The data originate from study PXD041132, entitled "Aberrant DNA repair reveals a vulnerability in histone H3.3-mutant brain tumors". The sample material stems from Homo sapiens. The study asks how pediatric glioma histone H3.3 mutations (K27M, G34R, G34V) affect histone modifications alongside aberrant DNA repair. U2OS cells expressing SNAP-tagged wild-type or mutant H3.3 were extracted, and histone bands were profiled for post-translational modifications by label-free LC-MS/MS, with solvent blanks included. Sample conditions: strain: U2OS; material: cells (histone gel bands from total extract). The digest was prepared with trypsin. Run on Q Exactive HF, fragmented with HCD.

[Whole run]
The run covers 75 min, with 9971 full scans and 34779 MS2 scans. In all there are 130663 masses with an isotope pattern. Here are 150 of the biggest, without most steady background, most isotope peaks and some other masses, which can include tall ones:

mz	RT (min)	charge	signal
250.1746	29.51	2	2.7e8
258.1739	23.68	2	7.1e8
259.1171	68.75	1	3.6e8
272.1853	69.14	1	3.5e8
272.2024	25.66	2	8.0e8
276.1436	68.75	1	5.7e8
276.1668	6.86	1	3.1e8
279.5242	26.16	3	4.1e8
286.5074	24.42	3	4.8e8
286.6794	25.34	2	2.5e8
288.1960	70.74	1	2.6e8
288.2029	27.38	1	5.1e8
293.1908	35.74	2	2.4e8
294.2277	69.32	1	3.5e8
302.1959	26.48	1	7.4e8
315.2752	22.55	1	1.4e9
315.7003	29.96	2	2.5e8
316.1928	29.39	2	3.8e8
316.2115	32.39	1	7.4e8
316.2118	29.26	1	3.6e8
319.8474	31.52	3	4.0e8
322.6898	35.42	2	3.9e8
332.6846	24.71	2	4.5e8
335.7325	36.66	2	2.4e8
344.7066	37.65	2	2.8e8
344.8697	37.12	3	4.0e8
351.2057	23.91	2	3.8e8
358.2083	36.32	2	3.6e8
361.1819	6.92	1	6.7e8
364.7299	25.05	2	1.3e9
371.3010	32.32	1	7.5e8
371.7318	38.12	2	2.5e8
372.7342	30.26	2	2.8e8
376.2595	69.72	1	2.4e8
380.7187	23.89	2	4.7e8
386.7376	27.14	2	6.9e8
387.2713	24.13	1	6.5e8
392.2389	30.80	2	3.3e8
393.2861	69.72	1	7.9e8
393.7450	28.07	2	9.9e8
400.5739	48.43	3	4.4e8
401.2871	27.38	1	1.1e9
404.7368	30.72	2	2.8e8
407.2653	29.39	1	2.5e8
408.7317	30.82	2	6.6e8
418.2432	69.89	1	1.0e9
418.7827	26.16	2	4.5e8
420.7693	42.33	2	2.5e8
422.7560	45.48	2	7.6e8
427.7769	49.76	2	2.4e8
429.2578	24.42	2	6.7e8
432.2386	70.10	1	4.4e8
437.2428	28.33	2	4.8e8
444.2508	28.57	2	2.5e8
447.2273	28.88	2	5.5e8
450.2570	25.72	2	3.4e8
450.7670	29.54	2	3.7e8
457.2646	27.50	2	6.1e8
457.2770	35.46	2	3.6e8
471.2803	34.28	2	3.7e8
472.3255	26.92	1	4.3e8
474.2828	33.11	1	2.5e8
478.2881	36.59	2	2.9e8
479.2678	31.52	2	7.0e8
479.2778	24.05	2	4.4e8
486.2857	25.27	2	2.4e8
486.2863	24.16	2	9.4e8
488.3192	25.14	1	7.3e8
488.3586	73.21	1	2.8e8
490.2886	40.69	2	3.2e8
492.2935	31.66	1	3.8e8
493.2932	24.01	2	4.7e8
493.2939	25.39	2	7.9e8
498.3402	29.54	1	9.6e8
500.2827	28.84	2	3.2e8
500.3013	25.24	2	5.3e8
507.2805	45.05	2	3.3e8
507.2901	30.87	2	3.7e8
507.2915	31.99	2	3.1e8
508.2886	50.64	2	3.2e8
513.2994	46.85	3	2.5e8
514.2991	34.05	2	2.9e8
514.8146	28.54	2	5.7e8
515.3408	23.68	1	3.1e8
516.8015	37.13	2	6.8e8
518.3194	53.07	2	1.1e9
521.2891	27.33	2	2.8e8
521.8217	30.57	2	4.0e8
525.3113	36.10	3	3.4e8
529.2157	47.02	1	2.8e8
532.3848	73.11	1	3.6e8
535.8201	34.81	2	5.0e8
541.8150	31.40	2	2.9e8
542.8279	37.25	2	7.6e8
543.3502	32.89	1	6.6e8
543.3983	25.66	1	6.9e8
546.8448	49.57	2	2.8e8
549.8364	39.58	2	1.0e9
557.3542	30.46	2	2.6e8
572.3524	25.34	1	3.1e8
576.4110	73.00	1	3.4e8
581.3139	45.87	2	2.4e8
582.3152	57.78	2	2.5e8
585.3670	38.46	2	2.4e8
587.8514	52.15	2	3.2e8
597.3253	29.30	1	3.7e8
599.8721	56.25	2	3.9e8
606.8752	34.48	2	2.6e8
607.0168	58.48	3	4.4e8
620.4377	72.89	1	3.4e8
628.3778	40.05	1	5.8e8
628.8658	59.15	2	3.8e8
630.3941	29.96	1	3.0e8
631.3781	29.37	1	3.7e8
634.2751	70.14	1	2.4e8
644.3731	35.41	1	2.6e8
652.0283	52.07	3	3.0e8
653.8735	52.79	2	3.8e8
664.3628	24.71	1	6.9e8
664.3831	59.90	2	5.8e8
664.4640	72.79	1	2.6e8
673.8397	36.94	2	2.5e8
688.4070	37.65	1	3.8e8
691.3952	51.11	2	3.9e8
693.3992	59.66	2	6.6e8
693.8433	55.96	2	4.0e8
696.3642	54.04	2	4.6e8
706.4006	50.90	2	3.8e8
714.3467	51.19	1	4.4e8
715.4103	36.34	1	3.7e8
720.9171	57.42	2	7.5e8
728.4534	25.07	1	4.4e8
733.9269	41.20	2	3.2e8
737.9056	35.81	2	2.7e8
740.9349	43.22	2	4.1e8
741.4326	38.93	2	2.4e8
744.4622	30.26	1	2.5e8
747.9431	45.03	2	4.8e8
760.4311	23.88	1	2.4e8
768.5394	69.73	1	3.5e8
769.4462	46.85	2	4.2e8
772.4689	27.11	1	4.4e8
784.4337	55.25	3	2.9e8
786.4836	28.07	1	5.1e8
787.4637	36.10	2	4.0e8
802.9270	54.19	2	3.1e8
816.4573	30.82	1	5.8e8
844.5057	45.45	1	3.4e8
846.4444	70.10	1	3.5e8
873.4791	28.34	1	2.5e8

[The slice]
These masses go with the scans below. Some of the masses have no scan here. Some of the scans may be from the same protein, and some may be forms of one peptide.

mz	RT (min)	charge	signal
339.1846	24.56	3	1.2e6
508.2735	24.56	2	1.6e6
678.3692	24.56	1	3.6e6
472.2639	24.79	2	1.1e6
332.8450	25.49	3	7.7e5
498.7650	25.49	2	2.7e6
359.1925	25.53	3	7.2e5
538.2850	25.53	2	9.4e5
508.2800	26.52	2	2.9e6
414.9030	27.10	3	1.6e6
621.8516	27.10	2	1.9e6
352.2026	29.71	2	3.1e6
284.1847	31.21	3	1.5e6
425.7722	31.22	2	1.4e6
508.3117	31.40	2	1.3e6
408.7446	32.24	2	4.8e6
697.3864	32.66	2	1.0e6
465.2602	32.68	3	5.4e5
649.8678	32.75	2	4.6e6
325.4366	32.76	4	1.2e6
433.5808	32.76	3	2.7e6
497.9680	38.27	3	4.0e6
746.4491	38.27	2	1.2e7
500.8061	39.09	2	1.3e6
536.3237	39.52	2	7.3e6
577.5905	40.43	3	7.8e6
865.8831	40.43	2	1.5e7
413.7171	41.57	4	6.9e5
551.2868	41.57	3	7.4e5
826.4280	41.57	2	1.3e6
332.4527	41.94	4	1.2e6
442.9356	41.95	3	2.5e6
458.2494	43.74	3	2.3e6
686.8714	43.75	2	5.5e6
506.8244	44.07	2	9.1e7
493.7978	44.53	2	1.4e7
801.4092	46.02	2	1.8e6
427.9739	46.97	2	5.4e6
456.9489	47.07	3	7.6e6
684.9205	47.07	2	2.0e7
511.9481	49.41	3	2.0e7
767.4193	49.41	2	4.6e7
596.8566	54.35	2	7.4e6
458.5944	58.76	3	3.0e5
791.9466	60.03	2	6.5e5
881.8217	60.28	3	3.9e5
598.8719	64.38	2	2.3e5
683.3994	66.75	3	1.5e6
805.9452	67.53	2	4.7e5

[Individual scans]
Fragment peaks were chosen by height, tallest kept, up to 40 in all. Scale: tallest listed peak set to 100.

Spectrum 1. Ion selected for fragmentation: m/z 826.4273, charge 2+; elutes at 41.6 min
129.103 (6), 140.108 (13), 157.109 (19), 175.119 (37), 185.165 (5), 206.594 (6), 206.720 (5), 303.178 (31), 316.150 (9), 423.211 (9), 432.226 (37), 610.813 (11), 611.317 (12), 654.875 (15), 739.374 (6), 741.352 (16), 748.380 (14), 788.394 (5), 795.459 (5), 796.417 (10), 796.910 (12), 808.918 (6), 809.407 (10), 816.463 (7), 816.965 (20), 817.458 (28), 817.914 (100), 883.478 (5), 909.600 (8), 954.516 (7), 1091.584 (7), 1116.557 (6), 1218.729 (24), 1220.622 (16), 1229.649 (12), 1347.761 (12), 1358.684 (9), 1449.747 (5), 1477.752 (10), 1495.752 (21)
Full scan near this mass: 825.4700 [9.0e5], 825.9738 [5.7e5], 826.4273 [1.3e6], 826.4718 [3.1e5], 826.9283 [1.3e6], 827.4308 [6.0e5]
Fragment matches: 175.12 y1 | 1116.56 y8 | 1229.65 y9 | 1358.68 y10 | 1495.75 y11 | 748.38 y11 2+ | 423.21 b3 | 883.48 b6 | 954.52 b7 | 1091.58 b8 | 1220.62 b9 | 610.81 b9 2+ | 1477.75 b11 | 739.37 b11 2+ | 157.11 y1-H2O | 1449.75 a11 | 817.91 prec-NH3 2+ | 611.32 b9 2+ M+1
Top candidate: RHELYK[+56.0262]AHEWAR, 0.90
From: Secernin-1 (SCRN1, Q12765)

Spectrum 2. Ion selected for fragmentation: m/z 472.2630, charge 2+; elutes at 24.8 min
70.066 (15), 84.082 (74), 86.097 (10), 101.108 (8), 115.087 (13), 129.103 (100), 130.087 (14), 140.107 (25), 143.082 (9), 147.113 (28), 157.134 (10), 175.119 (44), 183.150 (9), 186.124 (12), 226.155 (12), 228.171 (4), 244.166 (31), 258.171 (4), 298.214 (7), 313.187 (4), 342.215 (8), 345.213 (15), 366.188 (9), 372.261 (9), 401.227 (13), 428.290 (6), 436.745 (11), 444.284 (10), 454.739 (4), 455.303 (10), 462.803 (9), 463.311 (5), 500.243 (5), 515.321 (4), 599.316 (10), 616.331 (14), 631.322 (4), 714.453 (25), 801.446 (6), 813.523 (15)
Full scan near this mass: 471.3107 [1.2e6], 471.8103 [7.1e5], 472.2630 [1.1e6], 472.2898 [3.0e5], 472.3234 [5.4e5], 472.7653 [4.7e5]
Fragment matches: 147.11 y1 | 345.21 y3 | 444.28 y4 | 616.33 y6 | 801.45 y8 | 401.23 y8 2+ | 436.75 y9 2+ | 143.08 b2 | 500.24 b6 | 599.32 b7 | 129.10 y1-H2O | 130.09 y1-NH3 | 115.09 a2 | 70.07 immonium P | 84.08 immonium K-NH3 | 101.11 immonium K
Top candidate: AAGKGDVPTK, 0.98
From: Large ribosomal subunit protein eL8 (RPL7A, P62424)

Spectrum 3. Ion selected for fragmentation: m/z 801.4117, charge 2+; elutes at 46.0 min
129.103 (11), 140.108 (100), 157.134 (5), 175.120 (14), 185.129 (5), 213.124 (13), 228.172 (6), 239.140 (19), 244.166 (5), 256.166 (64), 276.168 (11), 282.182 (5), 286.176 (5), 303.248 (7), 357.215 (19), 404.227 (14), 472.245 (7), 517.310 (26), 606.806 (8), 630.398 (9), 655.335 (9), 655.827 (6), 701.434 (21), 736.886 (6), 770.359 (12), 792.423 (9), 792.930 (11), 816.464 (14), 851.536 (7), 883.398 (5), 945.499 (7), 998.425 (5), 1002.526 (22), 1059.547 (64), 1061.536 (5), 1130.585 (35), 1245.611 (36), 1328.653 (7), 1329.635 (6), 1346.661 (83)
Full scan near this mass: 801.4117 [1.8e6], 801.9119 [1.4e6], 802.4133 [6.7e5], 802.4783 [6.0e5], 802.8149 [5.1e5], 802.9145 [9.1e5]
Fragment matches: 175.12 y1 | 276.17 y2 | 404.23 y3 | 517.31 y4 | 630.40 y5 | 701.43 y6 | 816.46 y7 | 945.50 y8 | 1002.53 y9 | 1059.55 y10 | 1130.59 y11 | 1245.61 y12 | 1346.66 y13 | 256.17 b2 | 357.22 b3 | 472.25 b4 | 1328.65 y13-H2O | 1329.64 y13-NH3 | 239.14 b2-NH3 | 228.17 a2 | 157.13 internal-AI-CO | 185.13 internal-AI | 286.18 internal-K[+56.0262]T
Top candidate: AK[+56.0262]TDAGGEDAILQTR, 0.90
From: Ubiquitin-like-conjugating enzyme ATG3 (ATG3, Q9NT62)

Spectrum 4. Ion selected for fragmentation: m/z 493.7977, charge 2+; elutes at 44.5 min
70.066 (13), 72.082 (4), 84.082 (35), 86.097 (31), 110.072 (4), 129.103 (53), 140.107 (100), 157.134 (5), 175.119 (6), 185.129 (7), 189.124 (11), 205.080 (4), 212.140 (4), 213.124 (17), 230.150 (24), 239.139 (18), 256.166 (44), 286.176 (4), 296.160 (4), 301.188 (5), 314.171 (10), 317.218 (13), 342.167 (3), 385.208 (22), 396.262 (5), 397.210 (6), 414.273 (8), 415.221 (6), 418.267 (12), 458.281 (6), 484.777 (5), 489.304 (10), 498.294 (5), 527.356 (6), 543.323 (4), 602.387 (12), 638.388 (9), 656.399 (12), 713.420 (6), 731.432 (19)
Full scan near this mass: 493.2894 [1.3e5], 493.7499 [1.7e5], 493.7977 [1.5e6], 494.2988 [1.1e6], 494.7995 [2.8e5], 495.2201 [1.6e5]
Fragment matches: 189.12 y2 | 317.22 y3 | 418.27 y4 | 489.30 y5 | 602.39 y6 | 731.43 y7 | 458.28 y8 2+ | 256.17 b2 | 385.21 b3 | 498.29 b4 | 713.42 y7-H2O | 239.14 b2-NH3 | 286.18 internal-LAT | 296.16 internal-ELA-H2O | 301.19 internal-ATK | 314.17 internal-ELA | 414.27 internal-LATK | 415.22 internal-ELAT | 84.08 immonium K-NH3 | 86.10 immonium L/I
Top candidate: AK[+56.0262]ELATKLG, 0.90
From: Large ribosomal subunit protein eL8 (RPL7A, P62424)

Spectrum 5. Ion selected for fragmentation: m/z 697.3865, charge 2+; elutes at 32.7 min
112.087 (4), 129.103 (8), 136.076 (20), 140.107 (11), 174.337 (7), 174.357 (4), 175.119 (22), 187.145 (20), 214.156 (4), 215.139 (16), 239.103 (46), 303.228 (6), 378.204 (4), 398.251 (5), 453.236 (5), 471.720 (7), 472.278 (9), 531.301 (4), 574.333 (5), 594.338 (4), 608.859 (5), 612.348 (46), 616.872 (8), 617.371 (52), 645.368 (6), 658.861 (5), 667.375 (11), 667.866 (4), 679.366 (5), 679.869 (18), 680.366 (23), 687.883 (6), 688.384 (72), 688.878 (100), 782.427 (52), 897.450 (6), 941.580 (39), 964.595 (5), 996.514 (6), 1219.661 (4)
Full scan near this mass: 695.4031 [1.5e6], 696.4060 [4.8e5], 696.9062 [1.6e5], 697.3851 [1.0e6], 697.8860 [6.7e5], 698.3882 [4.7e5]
Fragment matches: 175.12 y1 | 574.33 y5 | 645.37 y6 | 782.43 y7 | 897.45 y8 | 996.51 y9 | 398.25 b3 | 612.35 b5 | 531.30 b9 2+ | 1219.66 b11 | 594.34 b5-H2O | 214.16 a2 | 688.38 prec-H2O 2+ | 688.88 prec-NH3 2+ | 112.09 immonium R-NH3
Top candidate: QIRVDHAGK[+56.0262]SAR, 0.85; or another sequence or form, 0.15
From: RNA-binding protein 3 (RBM3, P98179)

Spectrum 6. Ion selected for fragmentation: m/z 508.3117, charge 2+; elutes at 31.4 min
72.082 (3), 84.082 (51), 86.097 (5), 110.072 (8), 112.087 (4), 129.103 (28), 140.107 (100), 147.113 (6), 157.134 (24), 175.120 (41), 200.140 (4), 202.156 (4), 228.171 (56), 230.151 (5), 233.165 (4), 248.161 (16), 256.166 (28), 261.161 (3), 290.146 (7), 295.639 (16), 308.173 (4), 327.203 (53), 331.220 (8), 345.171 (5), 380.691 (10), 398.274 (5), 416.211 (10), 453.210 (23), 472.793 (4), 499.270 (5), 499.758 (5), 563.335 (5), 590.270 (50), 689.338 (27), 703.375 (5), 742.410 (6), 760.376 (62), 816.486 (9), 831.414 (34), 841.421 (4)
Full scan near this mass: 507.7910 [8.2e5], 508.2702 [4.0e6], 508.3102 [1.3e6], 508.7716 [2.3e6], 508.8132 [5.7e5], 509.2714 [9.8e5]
Fragment matches: 147.11 y1 | 248.16 y2 | 816.49 y7 | 472.79 y8 2+ | 200.14 b2 | 129.10 y1-H2O | 230.15 y2-H2O | 84.08 immonium K-NH3 | 86.10 immonium L/I
Top candidate: AKAK[+56.0262]ELATK, 0.20; or AK[+56.0262]AKELATK, 0.15; or another sequence or form, 0.65
Localization is not certain.
From: Large ribosomal subunit protein eL8 (RPL7A, P62424), if the peptide is right

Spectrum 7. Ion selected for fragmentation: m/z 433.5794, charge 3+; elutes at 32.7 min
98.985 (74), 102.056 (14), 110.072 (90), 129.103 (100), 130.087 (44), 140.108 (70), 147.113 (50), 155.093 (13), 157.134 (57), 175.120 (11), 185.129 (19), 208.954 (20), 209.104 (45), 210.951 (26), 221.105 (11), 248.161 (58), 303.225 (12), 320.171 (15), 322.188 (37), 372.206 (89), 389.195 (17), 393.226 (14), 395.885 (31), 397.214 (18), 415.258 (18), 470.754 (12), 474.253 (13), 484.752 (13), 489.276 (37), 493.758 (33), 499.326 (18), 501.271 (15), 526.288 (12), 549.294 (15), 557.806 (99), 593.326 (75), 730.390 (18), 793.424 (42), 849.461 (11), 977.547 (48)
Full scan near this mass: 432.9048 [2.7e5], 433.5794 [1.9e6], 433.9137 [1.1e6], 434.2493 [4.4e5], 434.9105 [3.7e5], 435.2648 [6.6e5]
Fragment matches: 147.11 y1 | 248.16 y2 | 474.25 y4 | 793.42 y6 | 397.21 y6 2+ | 977.55 y7 | 489.28 y7 2+ | 557.81 y8 2+ | 372.21 y8 3+ | 593.33 y9 2+ | 395.89 y9 3+ | 185.13 b2 | 322.19 b3 | 526.29 b8 2+ | 129.10 y1-H2O | 130.09 y1-NH3 | 549.29 y8-NH3 2+ | 157.13 a2 | 209.10 internal-AH | 320.17 internal-YR | 393.23 internal-AHK[+56.0262] | 102.06 immonium E | 110.07 immonium H
Top candidate: LAHK[+56.0262]YRPETK, 0.90
From: Large ribosomal subunit protein eL8 (RPL7A, P62424)

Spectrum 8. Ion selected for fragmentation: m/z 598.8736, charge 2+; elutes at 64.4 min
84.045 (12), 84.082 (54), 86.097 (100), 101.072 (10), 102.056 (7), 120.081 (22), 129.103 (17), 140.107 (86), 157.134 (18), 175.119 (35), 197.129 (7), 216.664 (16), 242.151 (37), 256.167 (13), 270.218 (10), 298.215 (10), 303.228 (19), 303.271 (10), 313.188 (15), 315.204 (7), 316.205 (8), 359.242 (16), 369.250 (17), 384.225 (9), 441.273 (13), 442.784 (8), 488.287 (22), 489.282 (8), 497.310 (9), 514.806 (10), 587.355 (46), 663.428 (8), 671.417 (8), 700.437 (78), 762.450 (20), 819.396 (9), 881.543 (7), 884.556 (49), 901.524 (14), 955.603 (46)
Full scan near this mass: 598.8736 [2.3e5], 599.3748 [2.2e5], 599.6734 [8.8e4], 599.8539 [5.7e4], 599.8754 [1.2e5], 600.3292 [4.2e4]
Fragment matches: 175.12 y1 | 359.24 y3 | 488.29 y4 | 587.36 y5 | 700.44 y6 | 884.56 y7 | 442.78 y7 2+ | 955.60 y8 | 242.15 b3 | 313.19 b4 | 497.31 b5 | 101.07 a2 | 256.17 internal-AK[+56.0262] | 270.22 internal-K[+56.0262]L-CO | 298.22 internal-K[+56.0262]L | 369.25 internal-LAK[+56.0262] | 84.05 immonium E-H2O | 86.10 immonium L/I | 102.06 immonium E
Top candidate: GALAK[+56.0262]LVEAIR, 0.90
From: Large ribosomal subunit protein eL8 (RPL7A, P62424)

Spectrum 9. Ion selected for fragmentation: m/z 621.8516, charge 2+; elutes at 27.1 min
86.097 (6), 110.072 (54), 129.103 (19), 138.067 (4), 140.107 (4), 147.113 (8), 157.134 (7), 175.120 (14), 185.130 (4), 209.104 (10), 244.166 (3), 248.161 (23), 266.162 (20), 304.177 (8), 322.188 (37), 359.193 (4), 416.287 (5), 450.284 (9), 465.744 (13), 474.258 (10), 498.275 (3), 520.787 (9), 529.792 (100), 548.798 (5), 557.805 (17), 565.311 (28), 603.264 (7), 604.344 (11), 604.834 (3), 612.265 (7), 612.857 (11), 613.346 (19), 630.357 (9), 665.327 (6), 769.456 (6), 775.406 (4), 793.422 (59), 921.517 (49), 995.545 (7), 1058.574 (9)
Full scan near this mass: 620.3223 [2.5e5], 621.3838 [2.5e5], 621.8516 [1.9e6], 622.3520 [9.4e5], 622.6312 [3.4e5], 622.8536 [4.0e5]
Compared with scan 7, the neutral mass is about 56.03 Da lighter. Shared peaks include that scan's b2, b3, y1, y2, y4 and y6. Moved by the same mass, divided by the ion's charge: that scan's b8 2+ to 498.28, y7 to 921.52, y8 2+ to 529.79, y9 2+ to 565.31.
Fragment matches: 147.11 y1 | 248.16 y2 | 474.26 y4 | 630.36 y5 | 793.42 y6 | 921.52 y7 | 1058.57 y8 | 529.79 y8 2+ | 565.31 y9 2+ | 185.13 b2 | 322.19 b3 | 450.28 b4 | 613.35 b5 | 769.46 b6 | 995.55 b8 | 498.28 b8 2+ | 548.80 b9 2+ | 129.10 y1-H2O | 359.19 y3-H2O | 775.41 y6-H2O | 520.79 y8-H2O 2+ | 304.18 b3-H2O | 157.13 a2 | 209.10 internal-AH | 266.16 internal-HK | 86.10 immonium L/I | 110.07 immonium H
Top candidate: LAHKYRPETK, 0.99
From: Large ribosomal subunit protein eL8 (RPL7A, P62424)

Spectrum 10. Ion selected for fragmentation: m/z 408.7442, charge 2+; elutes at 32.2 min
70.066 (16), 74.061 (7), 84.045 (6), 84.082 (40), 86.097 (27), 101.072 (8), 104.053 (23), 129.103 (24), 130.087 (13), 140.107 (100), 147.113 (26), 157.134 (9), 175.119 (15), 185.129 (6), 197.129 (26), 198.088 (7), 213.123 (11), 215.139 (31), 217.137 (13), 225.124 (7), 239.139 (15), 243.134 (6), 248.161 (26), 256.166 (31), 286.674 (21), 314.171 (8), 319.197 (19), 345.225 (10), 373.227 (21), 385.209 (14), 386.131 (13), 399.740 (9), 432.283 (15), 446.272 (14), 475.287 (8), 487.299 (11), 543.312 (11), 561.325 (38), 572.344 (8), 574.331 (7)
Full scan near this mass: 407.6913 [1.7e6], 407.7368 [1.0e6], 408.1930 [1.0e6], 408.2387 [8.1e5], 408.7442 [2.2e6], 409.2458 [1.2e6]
Against scan 4, the neutral mass is about 170.11 Da lighter. The peaks in common include scan 4's b2 and b3. Moved by the same mass: that scan's y3 to 147.11 (y1 here), y4 to 248.16 (y2 here), y5 to 319.20 (y3 here), y6 to 432.28 (y4 here), y7 to 561.33 (y5 here).
Fragment matches: 147.11 y1 | 248.16 y2 | 319.20 y3 | 432.28 y4 | 561.33 y5 | 373.23 y6 2+ | 256.17 b2 | 385.21 b3 | 129.10 y1-H2O | 130.09 y1-NH3 | 543.31 y5-H2O | 239.14 b2-NH3 | 399.74 prec-H2O 2+ | 314.17 internal-ELA | 74.06 immonium T | 84.05 immonium E-H2O | 84.08 immonium K-NH3 | 86.10 immonium L/I
Top candidate: AK[+56.0262]ELATK, 0.90
From: Large ribosomal subunit protein eL8 (RPL7A, P62424)

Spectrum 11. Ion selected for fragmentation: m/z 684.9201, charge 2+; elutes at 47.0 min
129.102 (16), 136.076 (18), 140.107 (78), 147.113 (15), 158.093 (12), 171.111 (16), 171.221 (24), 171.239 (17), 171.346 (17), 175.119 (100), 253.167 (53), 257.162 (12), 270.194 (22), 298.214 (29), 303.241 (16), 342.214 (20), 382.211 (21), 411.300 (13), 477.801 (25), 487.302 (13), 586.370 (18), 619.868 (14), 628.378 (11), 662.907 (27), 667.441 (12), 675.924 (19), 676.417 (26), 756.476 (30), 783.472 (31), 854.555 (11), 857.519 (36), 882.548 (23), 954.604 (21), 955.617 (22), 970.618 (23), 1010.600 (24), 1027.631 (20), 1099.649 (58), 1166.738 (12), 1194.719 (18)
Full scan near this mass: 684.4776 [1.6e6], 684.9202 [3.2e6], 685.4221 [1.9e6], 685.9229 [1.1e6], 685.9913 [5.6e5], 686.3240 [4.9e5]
Fragment matches: 175.12 y1 | 487.30 y3 | 586.37 y4 | 756.48 y6 | 857.52 y7 | 970.62 y8 | 1099.65 y9 | 628.38 y10 2+ | 270.19 b2 | 783.47 b7 | 882.55 b8 | 1010.60 b9 | 1194.72 b10 | 158.09 y1-NH3 | 342.21 y2-NH3 | 619.87 y10-NH3 2+ | 253.17 b2-NH3 | 382.21 b3-NH3 | 675.92 prec-H2O 2+ | 676.42 prec-NH3 2+
Top candidate: IRELTAVVQK[+56.0262]R, 0.90
From: Small ribosomal subunit protein uS3 (RPS3, P23396)

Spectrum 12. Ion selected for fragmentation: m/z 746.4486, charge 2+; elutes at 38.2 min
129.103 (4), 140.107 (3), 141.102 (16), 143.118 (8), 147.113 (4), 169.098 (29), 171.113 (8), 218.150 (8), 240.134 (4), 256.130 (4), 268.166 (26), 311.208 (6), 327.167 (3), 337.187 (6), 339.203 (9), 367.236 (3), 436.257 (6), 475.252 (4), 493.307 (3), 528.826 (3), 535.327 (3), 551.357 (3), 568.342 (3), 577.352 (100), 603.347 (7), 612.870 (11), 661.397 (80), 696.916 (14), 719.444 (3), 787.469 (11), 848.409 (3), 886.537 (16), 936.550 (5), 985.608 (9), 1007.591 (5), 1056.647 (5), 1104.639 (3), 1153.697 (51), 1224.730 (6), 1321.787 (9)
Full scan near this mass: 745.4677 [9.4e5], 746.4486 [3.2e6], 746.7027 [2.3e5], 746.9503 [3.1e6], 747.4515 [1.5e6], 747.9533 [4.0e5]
Fragment matches: 147.11 y1 | 218.15 y2 | 475.25 y4 | 603.35 y5 | 787.47 y6 | 886.54 y7 | 985.61 y8 | 493.31 y8 2+ | 1056.65 y9 | 528.83 y9 2+ | 1153.70 y10 | 577.35 y10 2+ | 1224.73 y11 | 612.87 y11 2+ | 1321.79 y12 | 661.40 y12 2+ | 696.92 y13 2+ | 171.11 b2 | 268.17 b3 | 339.20 b4 | 436.26 b5 | 129.10 y1-H2O | 568.34 y10-H2O 2+ | 143.12 a2 | 311.21 a4 | 141.10 internal-AP-CO | 169.10 internal-AP | 240.13 internal-APA | 337.19 internal-APAP | 367.24 internal-PAVV | 535.33 internal-PAPAVV | 551.36 internal-PAVVK[+56.0262]
Top candidate: VAPAPAVVK[+56.0262]KQEAK, 0.90
From: Large ribosomal subunit protein eL8 (RPL7A, P62424)

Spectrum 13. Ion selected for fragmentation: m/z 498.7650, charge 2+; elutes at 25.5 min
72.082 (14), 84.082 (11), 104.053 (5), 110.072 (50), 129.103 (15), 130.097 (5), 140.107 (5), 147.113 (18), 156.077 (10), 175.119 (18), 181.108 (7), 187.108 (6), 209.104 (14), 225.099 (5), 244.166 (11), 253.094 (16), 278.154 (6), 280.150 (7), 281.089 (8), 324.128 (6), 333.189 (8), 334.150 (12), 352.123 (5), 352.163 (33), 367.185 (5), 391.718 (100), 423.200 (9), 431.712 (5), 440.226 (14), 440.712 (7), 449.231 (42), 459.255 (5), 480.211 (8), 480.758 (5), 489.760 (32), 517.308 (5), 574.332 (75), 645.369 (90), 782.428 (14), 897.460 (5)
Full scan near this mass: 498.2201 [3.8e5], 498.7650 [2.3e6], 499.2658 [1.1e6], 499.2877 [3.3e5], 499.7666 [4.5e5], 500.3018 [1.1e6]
Relative to scan 5, this peptide measures about 397.24 Da lighter. Recurring here: scan 5's y1, y5, y6, y7 and y8.
Fragment matches: 175.12 y1 | 333.19 y3 | 517.31 y4 | 574.33 y5 | 645.37 y6 | 782.43 y7 | 391.72 y7 2+ | 897.46 y8 | 449.23 y8 2+ | 352.16 b3 | 423.20 b4 | 440.23 y8-H2O 2+ | 334.15 b3-H2O | 367.19 b7-H2O 2+ | 187.11 a2 | 489.76 prec-H2O 2+ | 181.11 internal-HA-CO | 209.10 internal-HA | 225.10 internal-DH-CO | 253.09 internal-DH | 324.13 internal-DHA | 72.08 immonium V | 110.07 immonium H
Top candidate: VDHAGK[+56.0262]SAR, 0.90
From: RNA-binding protein 3 (RBM3, P98179)

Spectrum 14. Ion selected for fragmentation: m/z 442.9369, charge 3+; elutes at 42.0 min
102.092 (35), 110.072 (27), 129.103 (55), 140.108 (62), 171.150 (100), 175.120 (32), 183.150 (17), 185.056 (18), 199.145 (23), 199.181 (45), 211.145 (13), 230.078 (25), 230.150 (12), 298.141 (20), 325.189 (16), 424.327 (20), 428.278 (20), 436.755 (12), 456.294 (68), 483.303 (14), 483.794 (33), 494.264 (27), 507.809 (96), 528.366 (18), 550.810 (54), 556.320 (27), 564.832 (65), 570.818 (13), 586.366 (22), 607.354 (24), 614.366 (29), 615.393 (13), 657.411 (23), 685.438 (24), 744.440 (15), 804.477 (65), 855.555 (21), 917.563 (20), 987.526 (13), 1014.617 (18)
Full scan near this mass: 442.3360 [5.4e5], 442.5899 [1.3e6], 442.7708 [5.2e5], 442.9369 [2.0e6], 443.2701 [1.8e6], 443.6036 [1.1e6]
Fragment matches: 528.37 y4 | 657.41 y5 | 804.48 y6 | 917.56 y7 | 1014.62 y8 | 507.81 y8 2+ | 564.83 y9 2+ | 614.37 y10 2+ | 199.15 b2 | 129.10 y1-H2O | 556.32 y9-NH3 2+ | 171.15 a2 | 325.19 internal-NPL
Top candidate: VVNPLFEKRPK, 0.99
From: Large ribosomal subunit protein eL8 (RPL7A, P62424)

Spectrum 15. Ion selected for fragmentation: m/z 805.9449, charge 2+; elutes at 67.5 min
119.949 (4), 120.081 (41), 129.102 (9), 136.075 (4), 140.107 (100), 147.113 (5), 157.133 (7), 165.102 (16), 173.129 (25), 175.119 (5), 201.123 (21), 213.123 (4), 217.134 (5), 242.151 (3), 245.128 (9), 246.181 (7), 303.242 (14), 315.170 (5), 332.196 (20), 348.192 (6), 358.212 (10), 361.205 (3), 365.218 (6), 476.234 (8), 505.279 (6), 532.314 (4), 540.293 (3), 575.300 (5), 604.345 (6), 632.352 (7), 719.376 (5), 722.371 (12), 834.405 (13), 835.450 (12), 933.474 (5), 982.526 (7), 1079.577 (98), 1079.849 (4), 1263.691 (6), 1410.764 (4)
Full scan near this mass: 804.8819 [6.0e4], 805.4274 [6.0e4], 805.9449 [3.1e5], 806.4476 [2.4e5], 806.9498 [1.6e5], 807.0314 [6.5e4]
Fragment matches: 147.11 y1 | 246.18 y2 | 361.21 y3 | 476.23 y4 | 575.30 y5 | 722.37 y6 | 835.45 y7 | 982.53 y8 | 1079.58 y9 | 540.29 y9 2+ | 1263.69 y10 | 632.35 y10 2+ | 1410.76 y11 | 201.12 b2 | 348.19 b3 | 532.31 b4 | 129.10 y1-H2O | 173.13 a2 | 217.13 internal-PF-CO | 245.13 internal-PF | 332.20 internal-FK[+56.0262] | 358.21 internal-PFI | 505.28 internal-PFIF | 604.35 internal-PFIFV | 719.38 internal-PFIFVD | 120.08 immonium F
Top candidate: SIFK[+56.0262]PFIFVDDVK, 0.90
From: Secernin-1 (SCRN1, Q12765)

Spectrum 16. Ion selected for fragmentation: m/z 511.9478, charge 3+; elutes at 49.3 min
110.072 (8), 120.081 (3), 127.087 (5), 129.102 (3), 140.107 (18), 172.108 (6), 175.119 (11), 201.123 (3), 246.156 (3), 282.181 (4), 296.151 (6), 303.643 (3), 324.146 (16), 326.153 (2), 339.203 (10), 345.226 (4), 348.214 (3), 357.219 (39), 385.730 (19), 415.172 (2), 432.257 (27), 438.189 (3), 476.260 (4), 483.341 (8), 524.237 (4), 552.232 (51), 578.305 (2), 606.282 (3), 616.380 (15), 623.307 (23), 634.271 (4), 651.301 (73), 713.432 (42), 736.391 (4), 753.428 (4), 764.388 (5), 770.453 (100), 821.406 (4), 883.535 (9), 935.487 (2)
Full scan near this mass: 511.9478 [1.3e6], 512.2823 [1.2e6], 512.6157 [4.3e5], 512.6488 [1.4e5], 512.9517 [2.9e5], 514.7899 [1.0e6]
Fragment matches: 175.12 y1 | 246.16 y2 | 345.23 y3 | 432.26 y4 | 616.38 y5 | 713.43 y6 | 357.22 y6 2+ | 770.45 y7 | 385.73 y7 2+ | 883.54 y8 | 324.15 b2 | 438.19 b4 | 552.23 b5 | 651.30 b6 | 326.15 b6 2+ | 764.39 b7 | 821.41 b8 | 348.21 y6-H2O 2+ | 753.43 y7-NH3 | 634.27 b6-NH3 | 296.15 a2 | 524.24 a5 | 623.31 a6 | 736.39 a7 | 282.18 internal-PK[+56.0262] | 339.20 internal-GPK[+56.0262] | 415.17 internal-WGGN | 110.07 immonium H
Top candidate: HWGGNVLGPK[+56.0262]SVAR, 0.90
From: Large ribosomal subunit protein eL8 (RPL7A, P62424)

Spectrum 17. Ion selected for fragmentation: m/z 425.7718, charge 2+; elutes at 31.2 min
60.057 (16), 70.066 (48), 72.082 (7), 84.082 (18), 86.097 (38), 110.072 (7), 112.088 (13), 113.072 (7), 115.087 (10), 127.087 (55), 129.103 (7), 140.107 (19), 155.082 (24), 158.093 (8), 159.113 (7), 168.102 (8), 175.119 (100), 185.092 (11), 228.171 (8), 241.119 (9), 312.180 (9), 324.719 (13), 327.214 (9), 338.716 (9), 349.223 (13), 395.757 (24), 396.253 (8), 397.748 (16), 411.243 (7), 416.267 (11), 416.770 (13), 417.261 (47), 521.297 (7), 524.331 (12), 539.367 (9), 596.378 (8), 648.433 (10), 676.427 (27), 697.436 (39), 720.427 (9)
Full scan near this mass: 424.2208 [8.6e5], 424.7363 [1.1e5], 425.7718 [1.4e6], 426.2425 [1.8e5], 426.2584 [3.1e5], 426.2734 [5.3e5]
Fragment matches: 175.12 y1 | 312.18 y2 | 411.24 y3 | 524.33 y4 | 327.21 b3 | 539.37 b5 | 676.43 b6 | 338.72 b6 2+ | 158.09 y1-NH3 | 720.43 y6-NH3 | 648.43 a6 | 416.77 prec-H2O 2+ | 417.26 prec-NH3 2+ | 72.08 immonium V | 86.10 immonium L/I | 110.07 immonium H | 112.09 immonium R-NH3
Top candidate: LGRLVHR, 0.95
From: Large ribosomal subunit protein eL8 (RPL7A, P62424)

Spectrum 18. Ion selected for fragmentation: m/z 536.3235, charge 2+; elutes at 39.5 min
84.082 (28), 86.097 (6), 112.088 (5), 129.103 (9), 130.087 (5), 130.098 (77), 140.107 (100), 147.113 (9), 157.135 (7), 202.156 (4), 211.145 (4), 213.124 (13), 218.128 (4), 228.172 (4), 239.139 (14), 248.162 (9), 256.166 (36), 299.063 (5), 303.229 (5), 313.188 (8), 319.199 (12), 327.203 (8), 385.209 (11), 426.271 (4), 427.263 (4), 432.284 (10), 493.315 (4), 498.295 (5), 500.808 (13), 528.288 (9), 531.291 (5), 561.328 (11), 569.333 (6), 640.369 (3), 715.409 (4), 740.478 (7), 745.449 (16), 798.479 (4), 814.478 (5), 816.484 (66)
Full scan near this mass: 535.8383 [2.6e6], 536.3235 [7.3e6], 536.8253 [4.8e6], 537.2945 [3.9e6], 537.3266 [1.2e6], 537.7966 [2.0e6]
Against scan 10, this peptide measures about 255.16 Da heavier. Recurring here: scan 10's b2, y1, y2, y3, y4 and y5. Shifted by that mass, divided by the ion's charge: that scan's b3 to 640.37 (b5 here), y6 2+ to 500.81 (y8 2+ here).
Fragment matches: 147.11 y1 | 248.16 y2 | 319.20 y3 | 432.28 y4 | 561.33 y5 | 745.45 y6 | 816.48 y7 | 500.81 y8 2+ | 256.17 b2 | 327.20 b3 | 640.37 b5 | 129.10 y1-H2O | 130.09 y1-NH3 | 798.48 y7-H2O | 239.14 b2-NH3 | 493.32 b4-H2O | 228.17 a2 | 385.21 internal-AK[+56.0262]E | 498.30 internal-AK[+56.0262]EL | 569.33 internal-K[+56.0262]AK[+56.0262]E | 84.08 immonium K-NH3 | 86.10 immonium L/I
Top candidate: AK[+56.0262]AK[+56.0262]ELATK, 0.90
From: Large ribosomal subunit protein eL8 (RPL7A, P62424)

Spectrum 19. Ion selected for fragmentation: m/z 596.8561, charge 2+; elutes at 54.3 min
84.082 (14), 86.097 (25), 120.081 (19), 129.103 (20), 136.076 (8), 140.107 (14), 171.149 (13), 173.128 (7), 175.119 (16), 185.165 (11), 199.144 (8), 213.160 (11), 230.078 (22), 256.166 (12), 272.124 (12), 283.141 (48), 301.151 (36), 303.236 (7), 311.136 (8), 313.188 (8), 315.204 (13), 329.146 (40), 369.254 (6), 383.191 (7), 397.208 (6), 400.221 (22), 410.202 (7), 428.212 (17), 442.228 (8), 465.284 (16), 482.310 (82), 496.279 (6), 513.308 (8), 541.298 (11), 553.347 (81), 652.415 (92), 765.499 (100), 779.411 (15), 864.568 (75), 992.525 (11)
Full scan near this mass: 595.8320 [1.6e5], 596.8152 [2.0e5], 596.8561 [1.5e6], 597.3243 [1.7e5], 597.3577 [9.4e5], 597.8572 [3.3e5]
Fragment matches: 175.12 y1 | 482.31 y4 | 553.35 y5 | 652.42 y6 | 765.50 y7 | 864.57 y8 | 230.08 b3 | 329.15 b4 | 428.21 b5 | 541.30 b6 | 465.28 y4-NH3 | 311.14 b4-H2O | 410.20 b5-H2O | 301.15 a4 | 400.22 a5 | 513.31 a6 | 171.15 internal-VV-CO | 185.17 internal-VL-CO | 199.14 internal-VV | 213.16 internal-VL | 256.17 internal-GVV | 272.12 internal-DGV | 86.10 immonium L/I
Top candidate: GDGVVLVAPPLR, 0.99
From: U6 snRNA-associated Sm-like protein LSm3 (LSM3, P62310)

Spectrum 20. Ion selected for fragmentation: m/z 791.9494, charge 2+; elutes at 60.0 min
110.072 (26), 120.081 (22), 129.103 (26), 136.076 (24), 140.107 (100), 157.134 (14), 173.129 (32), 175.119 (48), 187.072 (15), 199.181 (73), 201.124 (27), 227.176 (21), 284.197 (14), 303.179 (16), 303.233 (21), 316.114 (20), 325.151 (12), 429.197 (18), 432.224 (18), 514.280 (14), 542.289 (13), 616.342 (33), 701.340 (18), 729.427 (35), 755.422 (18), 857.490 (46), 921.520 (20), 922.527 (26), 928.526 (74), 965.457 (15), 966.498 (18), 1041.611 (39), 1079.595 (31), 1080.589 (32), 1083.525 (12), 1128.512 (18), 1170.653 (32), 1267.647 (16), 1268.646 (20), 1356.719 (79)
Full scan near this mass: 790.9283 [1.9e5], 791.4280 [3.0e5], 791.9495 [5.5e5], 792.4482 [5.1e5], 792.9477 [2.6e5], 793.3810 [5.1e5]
Fragment matches: 175.12 y1 | 303.18 y2 | 432.22 y3 | 616.34 y4 | 729.43 y5 | 857.49 y6 | 928.53 y7 | 1041.61 y8 | 1170.65 y9 | 1356.72 y11 | 227.18 b2 | 284.20 b3 | 542.29 b5 | 199.18 a2 | 187.07 internal-GE | 316.11 internal-GEE | 429.20 internal-IGEE
Top candidate: LIGEELAQLK[+56.0262]EQR, 0.90
From: Ataxin-3 (ATXN3, P54252)

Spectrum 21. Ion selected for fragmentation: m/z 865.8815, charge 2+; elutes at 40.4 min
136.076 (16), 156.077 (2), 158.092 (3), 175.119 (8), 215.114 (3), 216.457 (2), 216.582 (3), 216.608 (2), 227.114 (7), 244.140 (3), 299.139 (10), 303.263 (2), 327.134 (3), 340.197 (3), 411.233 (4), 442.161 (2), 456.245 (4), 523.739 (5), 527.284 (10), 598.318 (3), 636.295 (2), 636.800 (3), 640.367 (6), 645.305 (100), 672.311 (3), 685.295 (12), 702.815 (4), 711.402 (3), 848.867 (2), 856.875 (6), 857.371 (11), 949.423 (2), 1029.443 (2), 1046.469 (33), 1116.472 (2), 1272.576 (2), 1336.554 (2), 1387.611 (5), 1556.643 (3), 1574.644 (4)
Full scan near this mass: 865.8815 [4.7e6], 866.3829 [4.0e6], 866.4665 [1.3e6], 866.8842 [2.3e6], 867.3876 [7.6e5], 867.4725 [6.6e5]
Fragment matches: 175.12 y1 | 672.31 y6 | 949.42 y9 | 1046.47 y10 | 523.74 y10 2+ | 645.31 y12 2+ | 702.82 y13 2+ | 327.13 b2 | 442.16 b3 | 685.30 b5 | 1116.47 b10 | 1336.55 b12 | 1556.64 b14 | 158.09 y1-NH3 | 215.11 y2-NH3 | 1029.44 y10-NH3 | 1272.58 y12-NH3 | 636.30 y12-H2O 2+ | 1387.61 y13-NH3 | 299.14 a2 | 856.88 prec-H2O 2+ | 857.37 prec-NH3 2+ | 244.14 internal-SR | 136.08 immonium Y | 636.80 y12-H2O 2+ M+1
Top candidate: YYDSRPGGYGYGYGR, 0.99
From: RNA-binding protein 3 (RBM3, P98179)

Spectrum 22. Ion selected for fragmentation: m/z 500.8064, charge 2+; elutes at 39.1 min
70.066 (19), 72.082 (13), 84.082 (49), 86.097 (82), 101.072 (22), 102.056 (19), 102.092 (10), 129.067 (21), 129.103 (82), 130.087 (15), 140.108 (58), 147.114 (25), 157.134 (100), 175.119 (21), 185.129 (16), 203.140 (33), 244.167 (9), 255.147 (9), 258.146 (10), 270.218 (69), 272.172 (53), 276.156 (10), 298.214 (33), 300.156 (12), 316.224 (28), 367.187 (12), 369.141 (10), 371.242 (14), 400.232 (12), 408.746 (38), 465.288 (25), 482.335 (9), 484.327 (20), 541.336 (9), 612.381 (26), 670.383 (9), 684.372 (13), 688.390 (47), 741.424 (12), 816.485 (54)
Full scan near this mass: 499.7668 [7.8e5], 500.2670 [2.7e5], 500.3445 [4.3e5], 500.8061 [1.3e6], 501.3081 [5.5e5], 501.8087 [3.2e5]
Fragment matches: 147.11 y1 | 816.49 y7 | 408.75 y7 2+ | 465.29 y8 2+ | 185.13 b2 | 300.16 b3 | 541.34 b5 | 129.10 y1-H2O | 130.09 y1-NH3 | 400.23 y7-NH3 2+ | 157.13 a2 | 84.08 immonium K-NH3 | 86.10 immonium L/I | 102.06 immonium E
Top candidate: ALDKIAEIK, 0.95
From: SAGA-associated factor 29 (SGF29, Q96ES7)

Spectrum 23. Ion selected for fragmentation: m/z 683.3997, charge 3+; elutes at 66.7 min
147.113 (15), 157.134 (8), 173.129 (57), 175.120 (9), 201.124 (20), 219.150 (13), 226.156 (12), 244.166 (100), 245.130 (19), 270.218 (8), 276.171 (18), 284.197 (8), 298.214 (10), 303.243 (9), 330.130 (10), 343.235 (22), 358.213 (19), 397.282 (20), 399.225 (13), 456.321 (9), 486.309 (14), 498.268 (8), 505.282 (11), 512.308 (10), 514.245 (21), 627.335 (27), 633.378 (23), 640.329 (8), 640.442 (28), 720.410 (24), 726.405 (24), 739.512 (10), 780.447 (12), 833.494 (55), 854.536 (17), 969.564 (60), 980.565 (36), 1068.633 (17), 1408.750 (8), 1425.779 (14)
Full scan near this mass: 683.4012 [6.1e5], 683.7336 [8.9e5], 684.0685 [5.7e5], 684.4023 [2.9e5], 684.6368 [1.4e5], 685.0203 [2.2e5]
Fragment matches: 147.11 y1 | 244.17 y2 | 343.24 y3 | 456.32 y4 | 640.44 y5 | 739.51 y6 | 854.54 y7 | 969.56 y8 | 1068.63 y9 | 201.12 b2 | 720.41 b6 | 833.49 b7 | 980.57 b8 | 1408.75 b12 | 226.16 y2-H2O | 173.13 a2 | 245.13 internal-PF | 270.22 internal-K[+56.0262]L-CO | 276.17 internal-FK | 284.20 internal-VK[+56.0262] | 298.21 internal-K[+56.0262]L | 330.13 internal-VDD | 358.21 internal-PFI | 397.28 internal-VK[+56.0262]L | 399.23 internal-DVK[+56.0262] | 486.31 internal-IFKP | 505.28 internal-PFIF | 512.31 internal-DVK[+56.0262]L
Top candidate: SIFKPFIFVDDVK[+56.0262]LVPK, 0.90
From: Secernin-1 (SCRN1, Q12765)

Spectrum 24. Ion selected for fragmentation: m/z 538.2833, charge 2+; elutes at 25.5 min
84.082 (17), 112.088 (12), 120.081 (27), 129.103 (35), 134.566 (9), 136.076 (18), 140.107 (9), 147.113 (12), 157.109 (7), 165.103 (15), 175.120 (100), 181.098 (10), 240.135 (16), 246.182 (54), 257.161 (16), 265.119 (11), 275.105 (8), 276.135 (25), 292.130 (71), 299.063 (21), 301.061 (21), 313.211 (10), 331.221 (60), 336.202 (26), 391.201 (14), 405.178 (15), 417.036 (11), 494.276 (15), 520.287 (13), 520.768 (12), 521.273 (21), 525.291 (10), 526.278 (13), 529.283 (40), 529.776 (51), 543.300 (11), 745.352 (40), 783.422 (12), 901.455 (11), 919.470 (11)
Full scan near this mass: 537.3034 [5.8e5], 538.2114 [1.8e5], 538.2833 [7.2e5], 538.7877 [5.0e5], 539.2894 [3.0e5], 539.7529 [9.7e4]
Fragment matches: 175.12 y1 | 331.22 y2 | 543.30 y4 | 336.20 y5 2+ | 276.14 b2 | 405.18 b3 | 745.35 b6 | 901.46 b7 | 157.11 y1-H2O | 313.21 y2-H2O | 525.29 y4-H2O | 526.28 y4-NH3 | 529.28 prec-H2O 2+ | 529.78 prec-NH3 2+ | 84.08 immonium K-NH3 | 112.09 immonium R-NH3 | 120.08 immonium F
Top candidate: FQEKPDRR, 0.90
From: Secernin-1 (SCRN1, Q12765)

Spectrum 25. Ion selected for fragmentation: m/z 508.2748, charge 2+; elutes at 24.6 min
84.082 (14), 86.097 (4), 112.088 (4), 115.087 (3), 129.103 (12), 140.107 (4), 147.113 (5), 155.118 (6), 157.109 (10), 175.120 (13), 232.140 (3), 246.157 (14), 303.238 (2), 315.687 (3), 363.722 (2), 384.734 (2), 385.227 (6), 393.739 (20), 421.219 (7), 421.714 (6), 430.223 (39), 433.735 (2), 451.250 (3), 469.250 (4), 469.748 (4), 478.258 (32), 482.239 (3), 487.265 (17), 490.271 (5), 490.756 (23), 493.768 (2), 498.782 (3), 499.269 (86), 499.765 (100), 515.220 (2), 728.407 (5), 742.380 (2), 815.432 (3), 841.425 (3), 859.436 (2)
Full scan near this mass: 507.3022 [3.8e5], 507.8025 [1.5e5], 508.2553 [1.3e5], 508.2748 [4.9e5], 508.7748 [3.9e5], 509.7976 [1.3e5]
Fragment matches: 175.12 y1 | 232.14 y2 | 315.69 y5 2+ | 393.74 y6 2+ | 451.25 y7 2+ | 515.22 b4 | 841.43 b7 | 421.22 b7 2+ | 157.11 y1-H2O | 384.73 y6-H2O 2+ | 385.23 y6-NH3 2+ | 499.27 prec-H2O 2+ | 499.77 prec-NH3 2+ | 86.10 immonium L/I | 112.09 immonium R-NH3
Top candidate: NDRELRGR, 0.98
From: U6 snRNA-associated Sm-like protein LSm3 (LSM3, P62310)

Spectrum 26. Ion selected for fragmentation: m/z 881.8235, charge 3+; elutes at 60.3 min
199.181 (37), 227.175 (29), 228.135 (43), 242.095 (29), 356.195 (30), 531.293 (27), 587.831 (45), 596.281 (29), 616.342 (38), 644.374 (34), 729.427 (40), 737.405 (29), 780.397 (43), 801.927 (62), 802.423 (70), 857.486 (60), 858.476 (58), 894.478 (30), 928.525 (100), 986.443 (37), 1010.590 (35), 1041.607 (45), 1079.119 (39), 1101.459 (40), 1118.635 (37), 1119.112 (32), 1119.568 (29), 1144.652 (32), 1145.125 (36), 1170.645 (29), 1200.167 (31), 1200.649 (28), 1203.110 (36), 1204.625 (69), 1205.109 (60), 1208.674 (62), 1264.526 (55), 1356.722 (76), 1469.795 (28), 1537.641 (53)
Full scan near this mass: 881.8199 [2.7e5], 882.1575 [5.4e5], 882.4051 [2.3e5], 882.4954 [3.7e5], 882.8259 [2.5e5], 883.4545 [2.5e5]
Compared with scan 20, the neutral mass is about 1060.56 Da heavier. The peaks in common include scan 20's y4, y5, y6, y7, y8, y9 and y11.
Fragment matches: 616.34 y4 | 729.43 y5 | 857.49 y6 | 928.53 y7 | 1041.61 y8 | 1170.65 y9 | 1356.72 y11 | 1469.80 y12 | 1010.59 y16 2+ | 1079.12 y17 2+ | 1144.65 y18 2+ | 1208.67 y19 2+ | 228.14 b2 | 356.20 b3 | 780.40 b6 | 531.29 b8 2+ | 587.83 b9 2+ | 644.37 b10 2+ | 737.41 b12 2+ | 801.93 b13 2+ | 858.48 b14 2+ | 1200.17 y19-NH3 2+ | 199.18 internal-LI-CO | 227.18 internal-LI | 802.42 b13 2+ M+1
Top candidate: VQQMHRPK[+56.0262]LIGEELAQLK[+56.0262]EQR, 0.90
From: Ataxin-3 (ATXN3, P54252)

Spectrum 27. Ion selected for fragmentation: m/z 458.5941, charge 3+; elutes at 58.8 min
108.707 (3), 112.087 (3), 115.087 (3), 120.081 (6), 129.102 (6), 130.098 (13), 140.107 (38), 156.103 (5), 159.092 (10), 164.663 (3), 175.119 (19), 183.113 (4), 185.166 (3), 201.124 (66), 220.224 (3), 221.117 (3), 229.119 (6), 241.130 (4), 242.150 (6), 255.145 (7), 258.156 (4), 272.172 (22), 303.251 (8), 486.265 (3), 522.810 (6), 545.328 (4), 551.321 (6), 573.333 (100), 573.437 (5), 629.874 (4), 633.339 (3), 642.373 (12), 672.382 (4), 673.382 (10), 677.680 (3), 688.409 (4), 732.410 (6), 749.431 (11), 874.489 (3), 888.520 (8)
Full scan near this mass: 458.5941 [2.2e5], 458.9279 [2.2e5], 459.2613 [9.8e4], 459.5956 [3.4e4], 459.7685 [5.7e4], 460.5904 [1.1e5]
Fragment matches: 175.12 y1 | 272.17 y2 | 642.37 y4 | 888.52 y6 | 522.81 y7 2+ | 573.33 y8 2+ | 629.87 y9 2+ | 229.12 b2 | 486.27 b4 | 633.34 b5 | 732.41 b6 | 255.15 y2-NH3 | 221.12 y3-NH3 2+ | 201.12 a2 | 258.16 internal-TR | 112.09 immonium R-NH3 | 120.08 immonium F | 159.09 immonium W
Top candidate: DLTRFVK[+56.0262]WPR, 0.90
From: Large ribosomal subunit protein eL8 (RPL7A, P62424)

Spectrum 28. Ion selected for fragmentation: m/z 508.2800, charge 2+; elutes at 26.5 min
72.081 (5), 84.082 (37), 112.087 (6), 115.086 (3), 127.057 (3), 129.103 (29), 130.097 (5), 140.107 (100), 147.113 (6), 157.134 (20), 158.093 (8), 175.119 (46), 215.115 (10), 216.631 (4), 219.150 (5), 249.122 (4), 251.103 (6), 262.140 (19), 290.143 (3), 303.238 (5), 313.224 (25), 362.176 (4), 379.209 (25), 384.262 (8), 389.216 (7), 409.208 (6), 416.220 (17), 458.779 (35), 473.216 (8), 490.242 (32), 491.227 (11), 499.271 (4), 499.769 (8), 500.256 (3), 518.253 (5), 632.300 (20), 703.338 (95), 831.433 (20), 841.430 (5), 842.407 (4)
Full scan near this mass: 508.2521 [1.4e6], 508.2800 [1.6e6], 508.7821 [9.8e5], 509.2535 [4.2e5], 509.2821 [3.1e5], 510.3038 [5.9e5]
Fragment matches: no ion series assigned
Top candidate: unknown

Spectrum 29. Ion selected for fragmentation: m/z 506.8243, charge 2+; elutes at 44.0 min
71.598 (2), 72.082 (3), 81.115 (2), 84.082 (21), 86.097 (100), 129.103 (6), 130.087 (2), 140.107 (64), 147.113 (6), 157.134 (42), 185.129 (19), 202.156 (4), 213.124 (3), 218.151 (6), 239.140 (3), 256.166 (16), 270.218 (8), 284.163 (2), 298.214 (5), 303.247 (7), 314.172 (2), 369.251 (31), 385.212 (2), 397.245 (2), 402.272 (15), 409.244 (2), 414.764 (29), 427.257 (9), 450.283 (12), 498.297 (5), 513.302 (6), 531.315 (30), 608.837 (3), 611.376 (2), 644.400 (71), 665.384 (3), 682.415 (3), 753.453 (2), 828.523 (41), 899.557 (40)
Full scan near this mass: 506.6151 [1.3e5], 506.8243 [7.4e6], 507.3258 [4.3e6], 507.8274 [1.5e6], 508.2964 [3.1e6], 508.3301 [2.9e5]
Fragment matches: 147.11 y1 | 218.15 y2 | 402.27 y3 | 531.32 y4 | 644.40 y5 | 828.52 y6 | 414.76 y6 2+ | 899.56 y7 | 450.28 y7 2+ | 185.13 b2 | 369.25 b3 | 611.38 b5 | 129.10 y1-H2O | 130.09 y1-NH3 | 513.30 y4-H2O | 157.13 a2 | 256.17 internal-AK[+56.0262] | 270.22 internal-K[+56.0262]L-CO | 298.21 internal-K[+56.0262]L | 314.17 internal-EK[+56.0262] | 385.21 internal-EK[+56.0262]A | 409.24 internal-K[+56.0262]LE-H2O | 427.26 internal-K[+56.0262]LE | 498.30 internal-AK[+56.0262]LE | 84.08 immonium K-NH3 | 86.10 immonium L/I
Top candidate: IAK[+56.0262]LEK[+56.0262]AK, 0.90
From: Large ribosomal subunit protein eL8 (RPL7A, P62424)

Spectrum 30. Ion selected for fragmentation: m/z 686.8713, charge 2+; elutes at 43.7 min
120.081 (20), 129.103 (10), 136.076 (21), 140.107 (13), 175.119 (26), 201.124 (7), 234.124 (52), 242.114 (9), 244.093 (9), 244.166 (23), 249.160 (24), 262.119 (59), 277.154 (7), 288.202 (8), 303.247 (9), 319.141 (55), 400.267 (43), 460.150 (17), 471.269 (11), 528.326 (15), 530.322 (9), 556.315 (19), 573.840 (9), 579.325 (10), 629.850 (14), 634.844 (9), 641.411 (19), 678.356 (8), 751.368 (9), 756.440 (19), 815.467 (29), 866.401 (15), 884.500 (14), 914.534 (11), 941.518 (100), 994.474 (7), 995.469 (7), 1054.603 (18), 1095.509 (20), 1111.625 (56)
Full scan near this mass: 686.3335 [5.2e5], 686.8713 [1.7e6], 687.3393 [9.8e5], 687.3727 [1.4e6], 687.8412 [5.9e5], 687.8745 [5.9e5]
Fragment matches: 175.12 y1 | 400.27 y3 | 528.33 y4 | 641.41 y5 | 756.44 y6 | 884.50 y7 | 941.52 y8 | 1054.60 y9 | 1111.63 y10 | 556.32 y10 2+ | 629.85 y11 2+ | 262.12 b2 | 319.14 b3 | 234.12 a2 | 678.36 prec-NH3 2+ | 244.09 internal-QD | 120.08 immonium F
Top candidate: NFGIGQDIQPKR, 0.99
From: Large ribosomal subunit protein eL8 (RPL7A, P62424)

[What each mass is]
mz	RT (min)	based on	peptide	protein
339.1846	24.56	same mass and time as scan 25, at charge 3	NDRELRGR	LSM3
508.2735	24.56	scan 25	NDRELRGR	LSM3
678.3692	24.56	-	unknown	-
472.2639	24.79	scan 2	AAGKGDVPTK	RPL7A
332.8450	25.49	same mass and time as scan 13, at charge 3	VDHAGK[+56.0262]SAR	RBM3
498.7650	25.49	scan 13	VDHAGK[+56.0262]SAR	RBM3
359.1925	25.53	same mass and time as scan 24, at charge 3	FQEKPDRR	SCRN1
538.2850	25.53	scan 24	FQEKPDRR	SCRN1
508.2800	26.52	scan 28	unknown	-
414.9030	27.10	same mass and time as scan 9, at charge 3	LAHKYRPETK	RPL7A
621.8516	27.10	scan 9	LAHKYRPETK	RPL7A
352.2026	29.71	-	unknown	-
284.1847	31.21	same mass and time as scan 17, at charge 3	LGRLVHR	RPL7A
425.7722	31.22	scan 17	LGRLVHR	RPL7A
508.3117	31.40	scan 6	AKAK[+56.0262]ELATK (only a guess)	RPL7A, if the peptide is right
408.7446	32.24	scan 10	AK[+56.0262]ELATK	RPL7A
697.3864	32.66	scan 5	QIRVDHAGK[+56.0262]SAR	RBM3
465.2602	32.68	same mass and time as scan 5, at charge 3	QIRVDHAGK[+56.0262]SAR	RBM3
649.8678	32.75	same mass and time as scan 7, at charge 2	LAHK[+56.0262]YRPETK	RPL7A
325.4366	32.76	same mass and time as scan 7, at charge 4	LAHK[+56.0262]YRPETK	RPL7A
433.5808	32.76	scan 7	LAHK[+56.0262]YRPETK	RPL7A
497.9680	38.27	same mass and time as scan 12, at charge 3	VAPAPAVVK[+56.0262]KQEAK	RPL7A
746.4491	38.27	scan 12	VAPAPAVVK[+56.0262]KQEAK	RPL7A
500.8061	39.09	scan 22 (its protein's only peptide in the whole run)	ALDKIAEIK	SGF29 (rests on one peptide)
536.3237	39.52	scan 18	AK[+56.0262]AK[+56.0262]ELATK	RPL7A
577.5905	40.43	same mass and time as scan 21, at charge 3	YYDSRPGGYGYGYGR	RBM3
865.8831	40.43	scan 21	YYDSRPGGYGYGYGR	RBM3
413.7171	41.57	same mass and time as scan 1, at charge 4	RHELYK[+56.0262]AHEWAR	SCRN1
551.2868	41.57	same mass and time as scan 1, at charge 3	RHELYK[+56.0262]AHEWAR	SCRN1
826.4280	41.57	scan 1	RHELYK[+56.0262]AHEWAR	SCRN1
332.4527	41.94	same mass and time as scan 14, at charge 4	VVNPLFEKRPK	RPL7A
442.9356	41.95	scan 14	VVNPLFEKRPK	RPL7A
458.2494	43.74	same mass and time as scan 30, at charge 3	NFGIGQDIQPKR	RPL7A
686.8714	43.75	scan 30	NFGIGQDIQPKR	RPL7A
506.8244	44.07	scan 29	IAK[+56.0262]LEK[+56.0262]AK	RPL7A
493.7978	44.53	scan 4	AK[+56.0262]ELATKLG	RPL7A
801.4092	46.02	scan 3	AK[+56.0262]TDAGGEDAILQTR	ATG3
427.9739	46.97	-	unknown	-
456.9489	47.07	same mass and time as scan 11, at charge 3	IRELTAVVQK[+56.0262]R	RPS3
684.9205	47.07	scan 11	IRELTAVVQK[+56.0262]R	RPS3
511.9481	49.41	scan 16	HWGGNVLGPK[+56.0262]SVAR	RPL7A
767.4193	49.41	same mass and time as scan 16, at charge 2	HWGGNVLGPK[+56.0262]SVAR	RPL7A
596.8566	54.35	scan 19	GDGVVLVAPPLR	LSM3
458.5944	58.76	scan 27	DLTRFVK[+56.0262]WPR	RPL7A
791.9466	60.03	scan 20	LIGEELAQLK[+56.0262]EQR	ATXN3
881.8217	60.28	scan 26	VQQMHRPK[+56.0262]LIGEELAQLK[+56.0262]EQR	ATXN3
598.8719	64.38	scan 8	GALAK[+56.0262]LVEAIR	RPL7A
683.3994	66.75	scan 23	SIFKPFIFVDDVK[+56.0262]LVPK	SCRN1
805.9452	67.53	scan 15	SIFK[+56.0262]PFIFVDDVK	SCRN1

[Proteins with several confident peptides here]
- Scans 1, 15, 23 and 24: 4 peptides of Secernin-1 (SCRN1, Q12765). These scans cover residues 303-319 and 337-355 of its 414 residues.
- Scans 2, 4, 7, 8, 9, 10, 12, 14, 16, 17, 18, 27, 29 and 30: 13 peptides of Large ribosomal subunit protein eL8 (RPL7A, P62424). These scans cover residues 12-25, 27-59, 98-107, 122-131, 190-196, 213-223 and 236-266 of its 266 residues. Scan 6 may belong here too.
- Scans 5, 13 and 21: 3 peptides of RNA-binding protein 3 (RBM3, P98179). These scans cover residues 76-87 and 117-131 of its 157 residues.
- Scans 19 and 25: 2 peptides of U6 snRNA-associated Sm-like protein LSm3 (LSM3, P62310). These scans cover residues 35-42 and 89-100 of its 102 residues.
- Scans 20 and 26: 2 peptides of Ataxin-3 (ATXN3, P54252). These scans cover residues 183-203 of its 361 residues.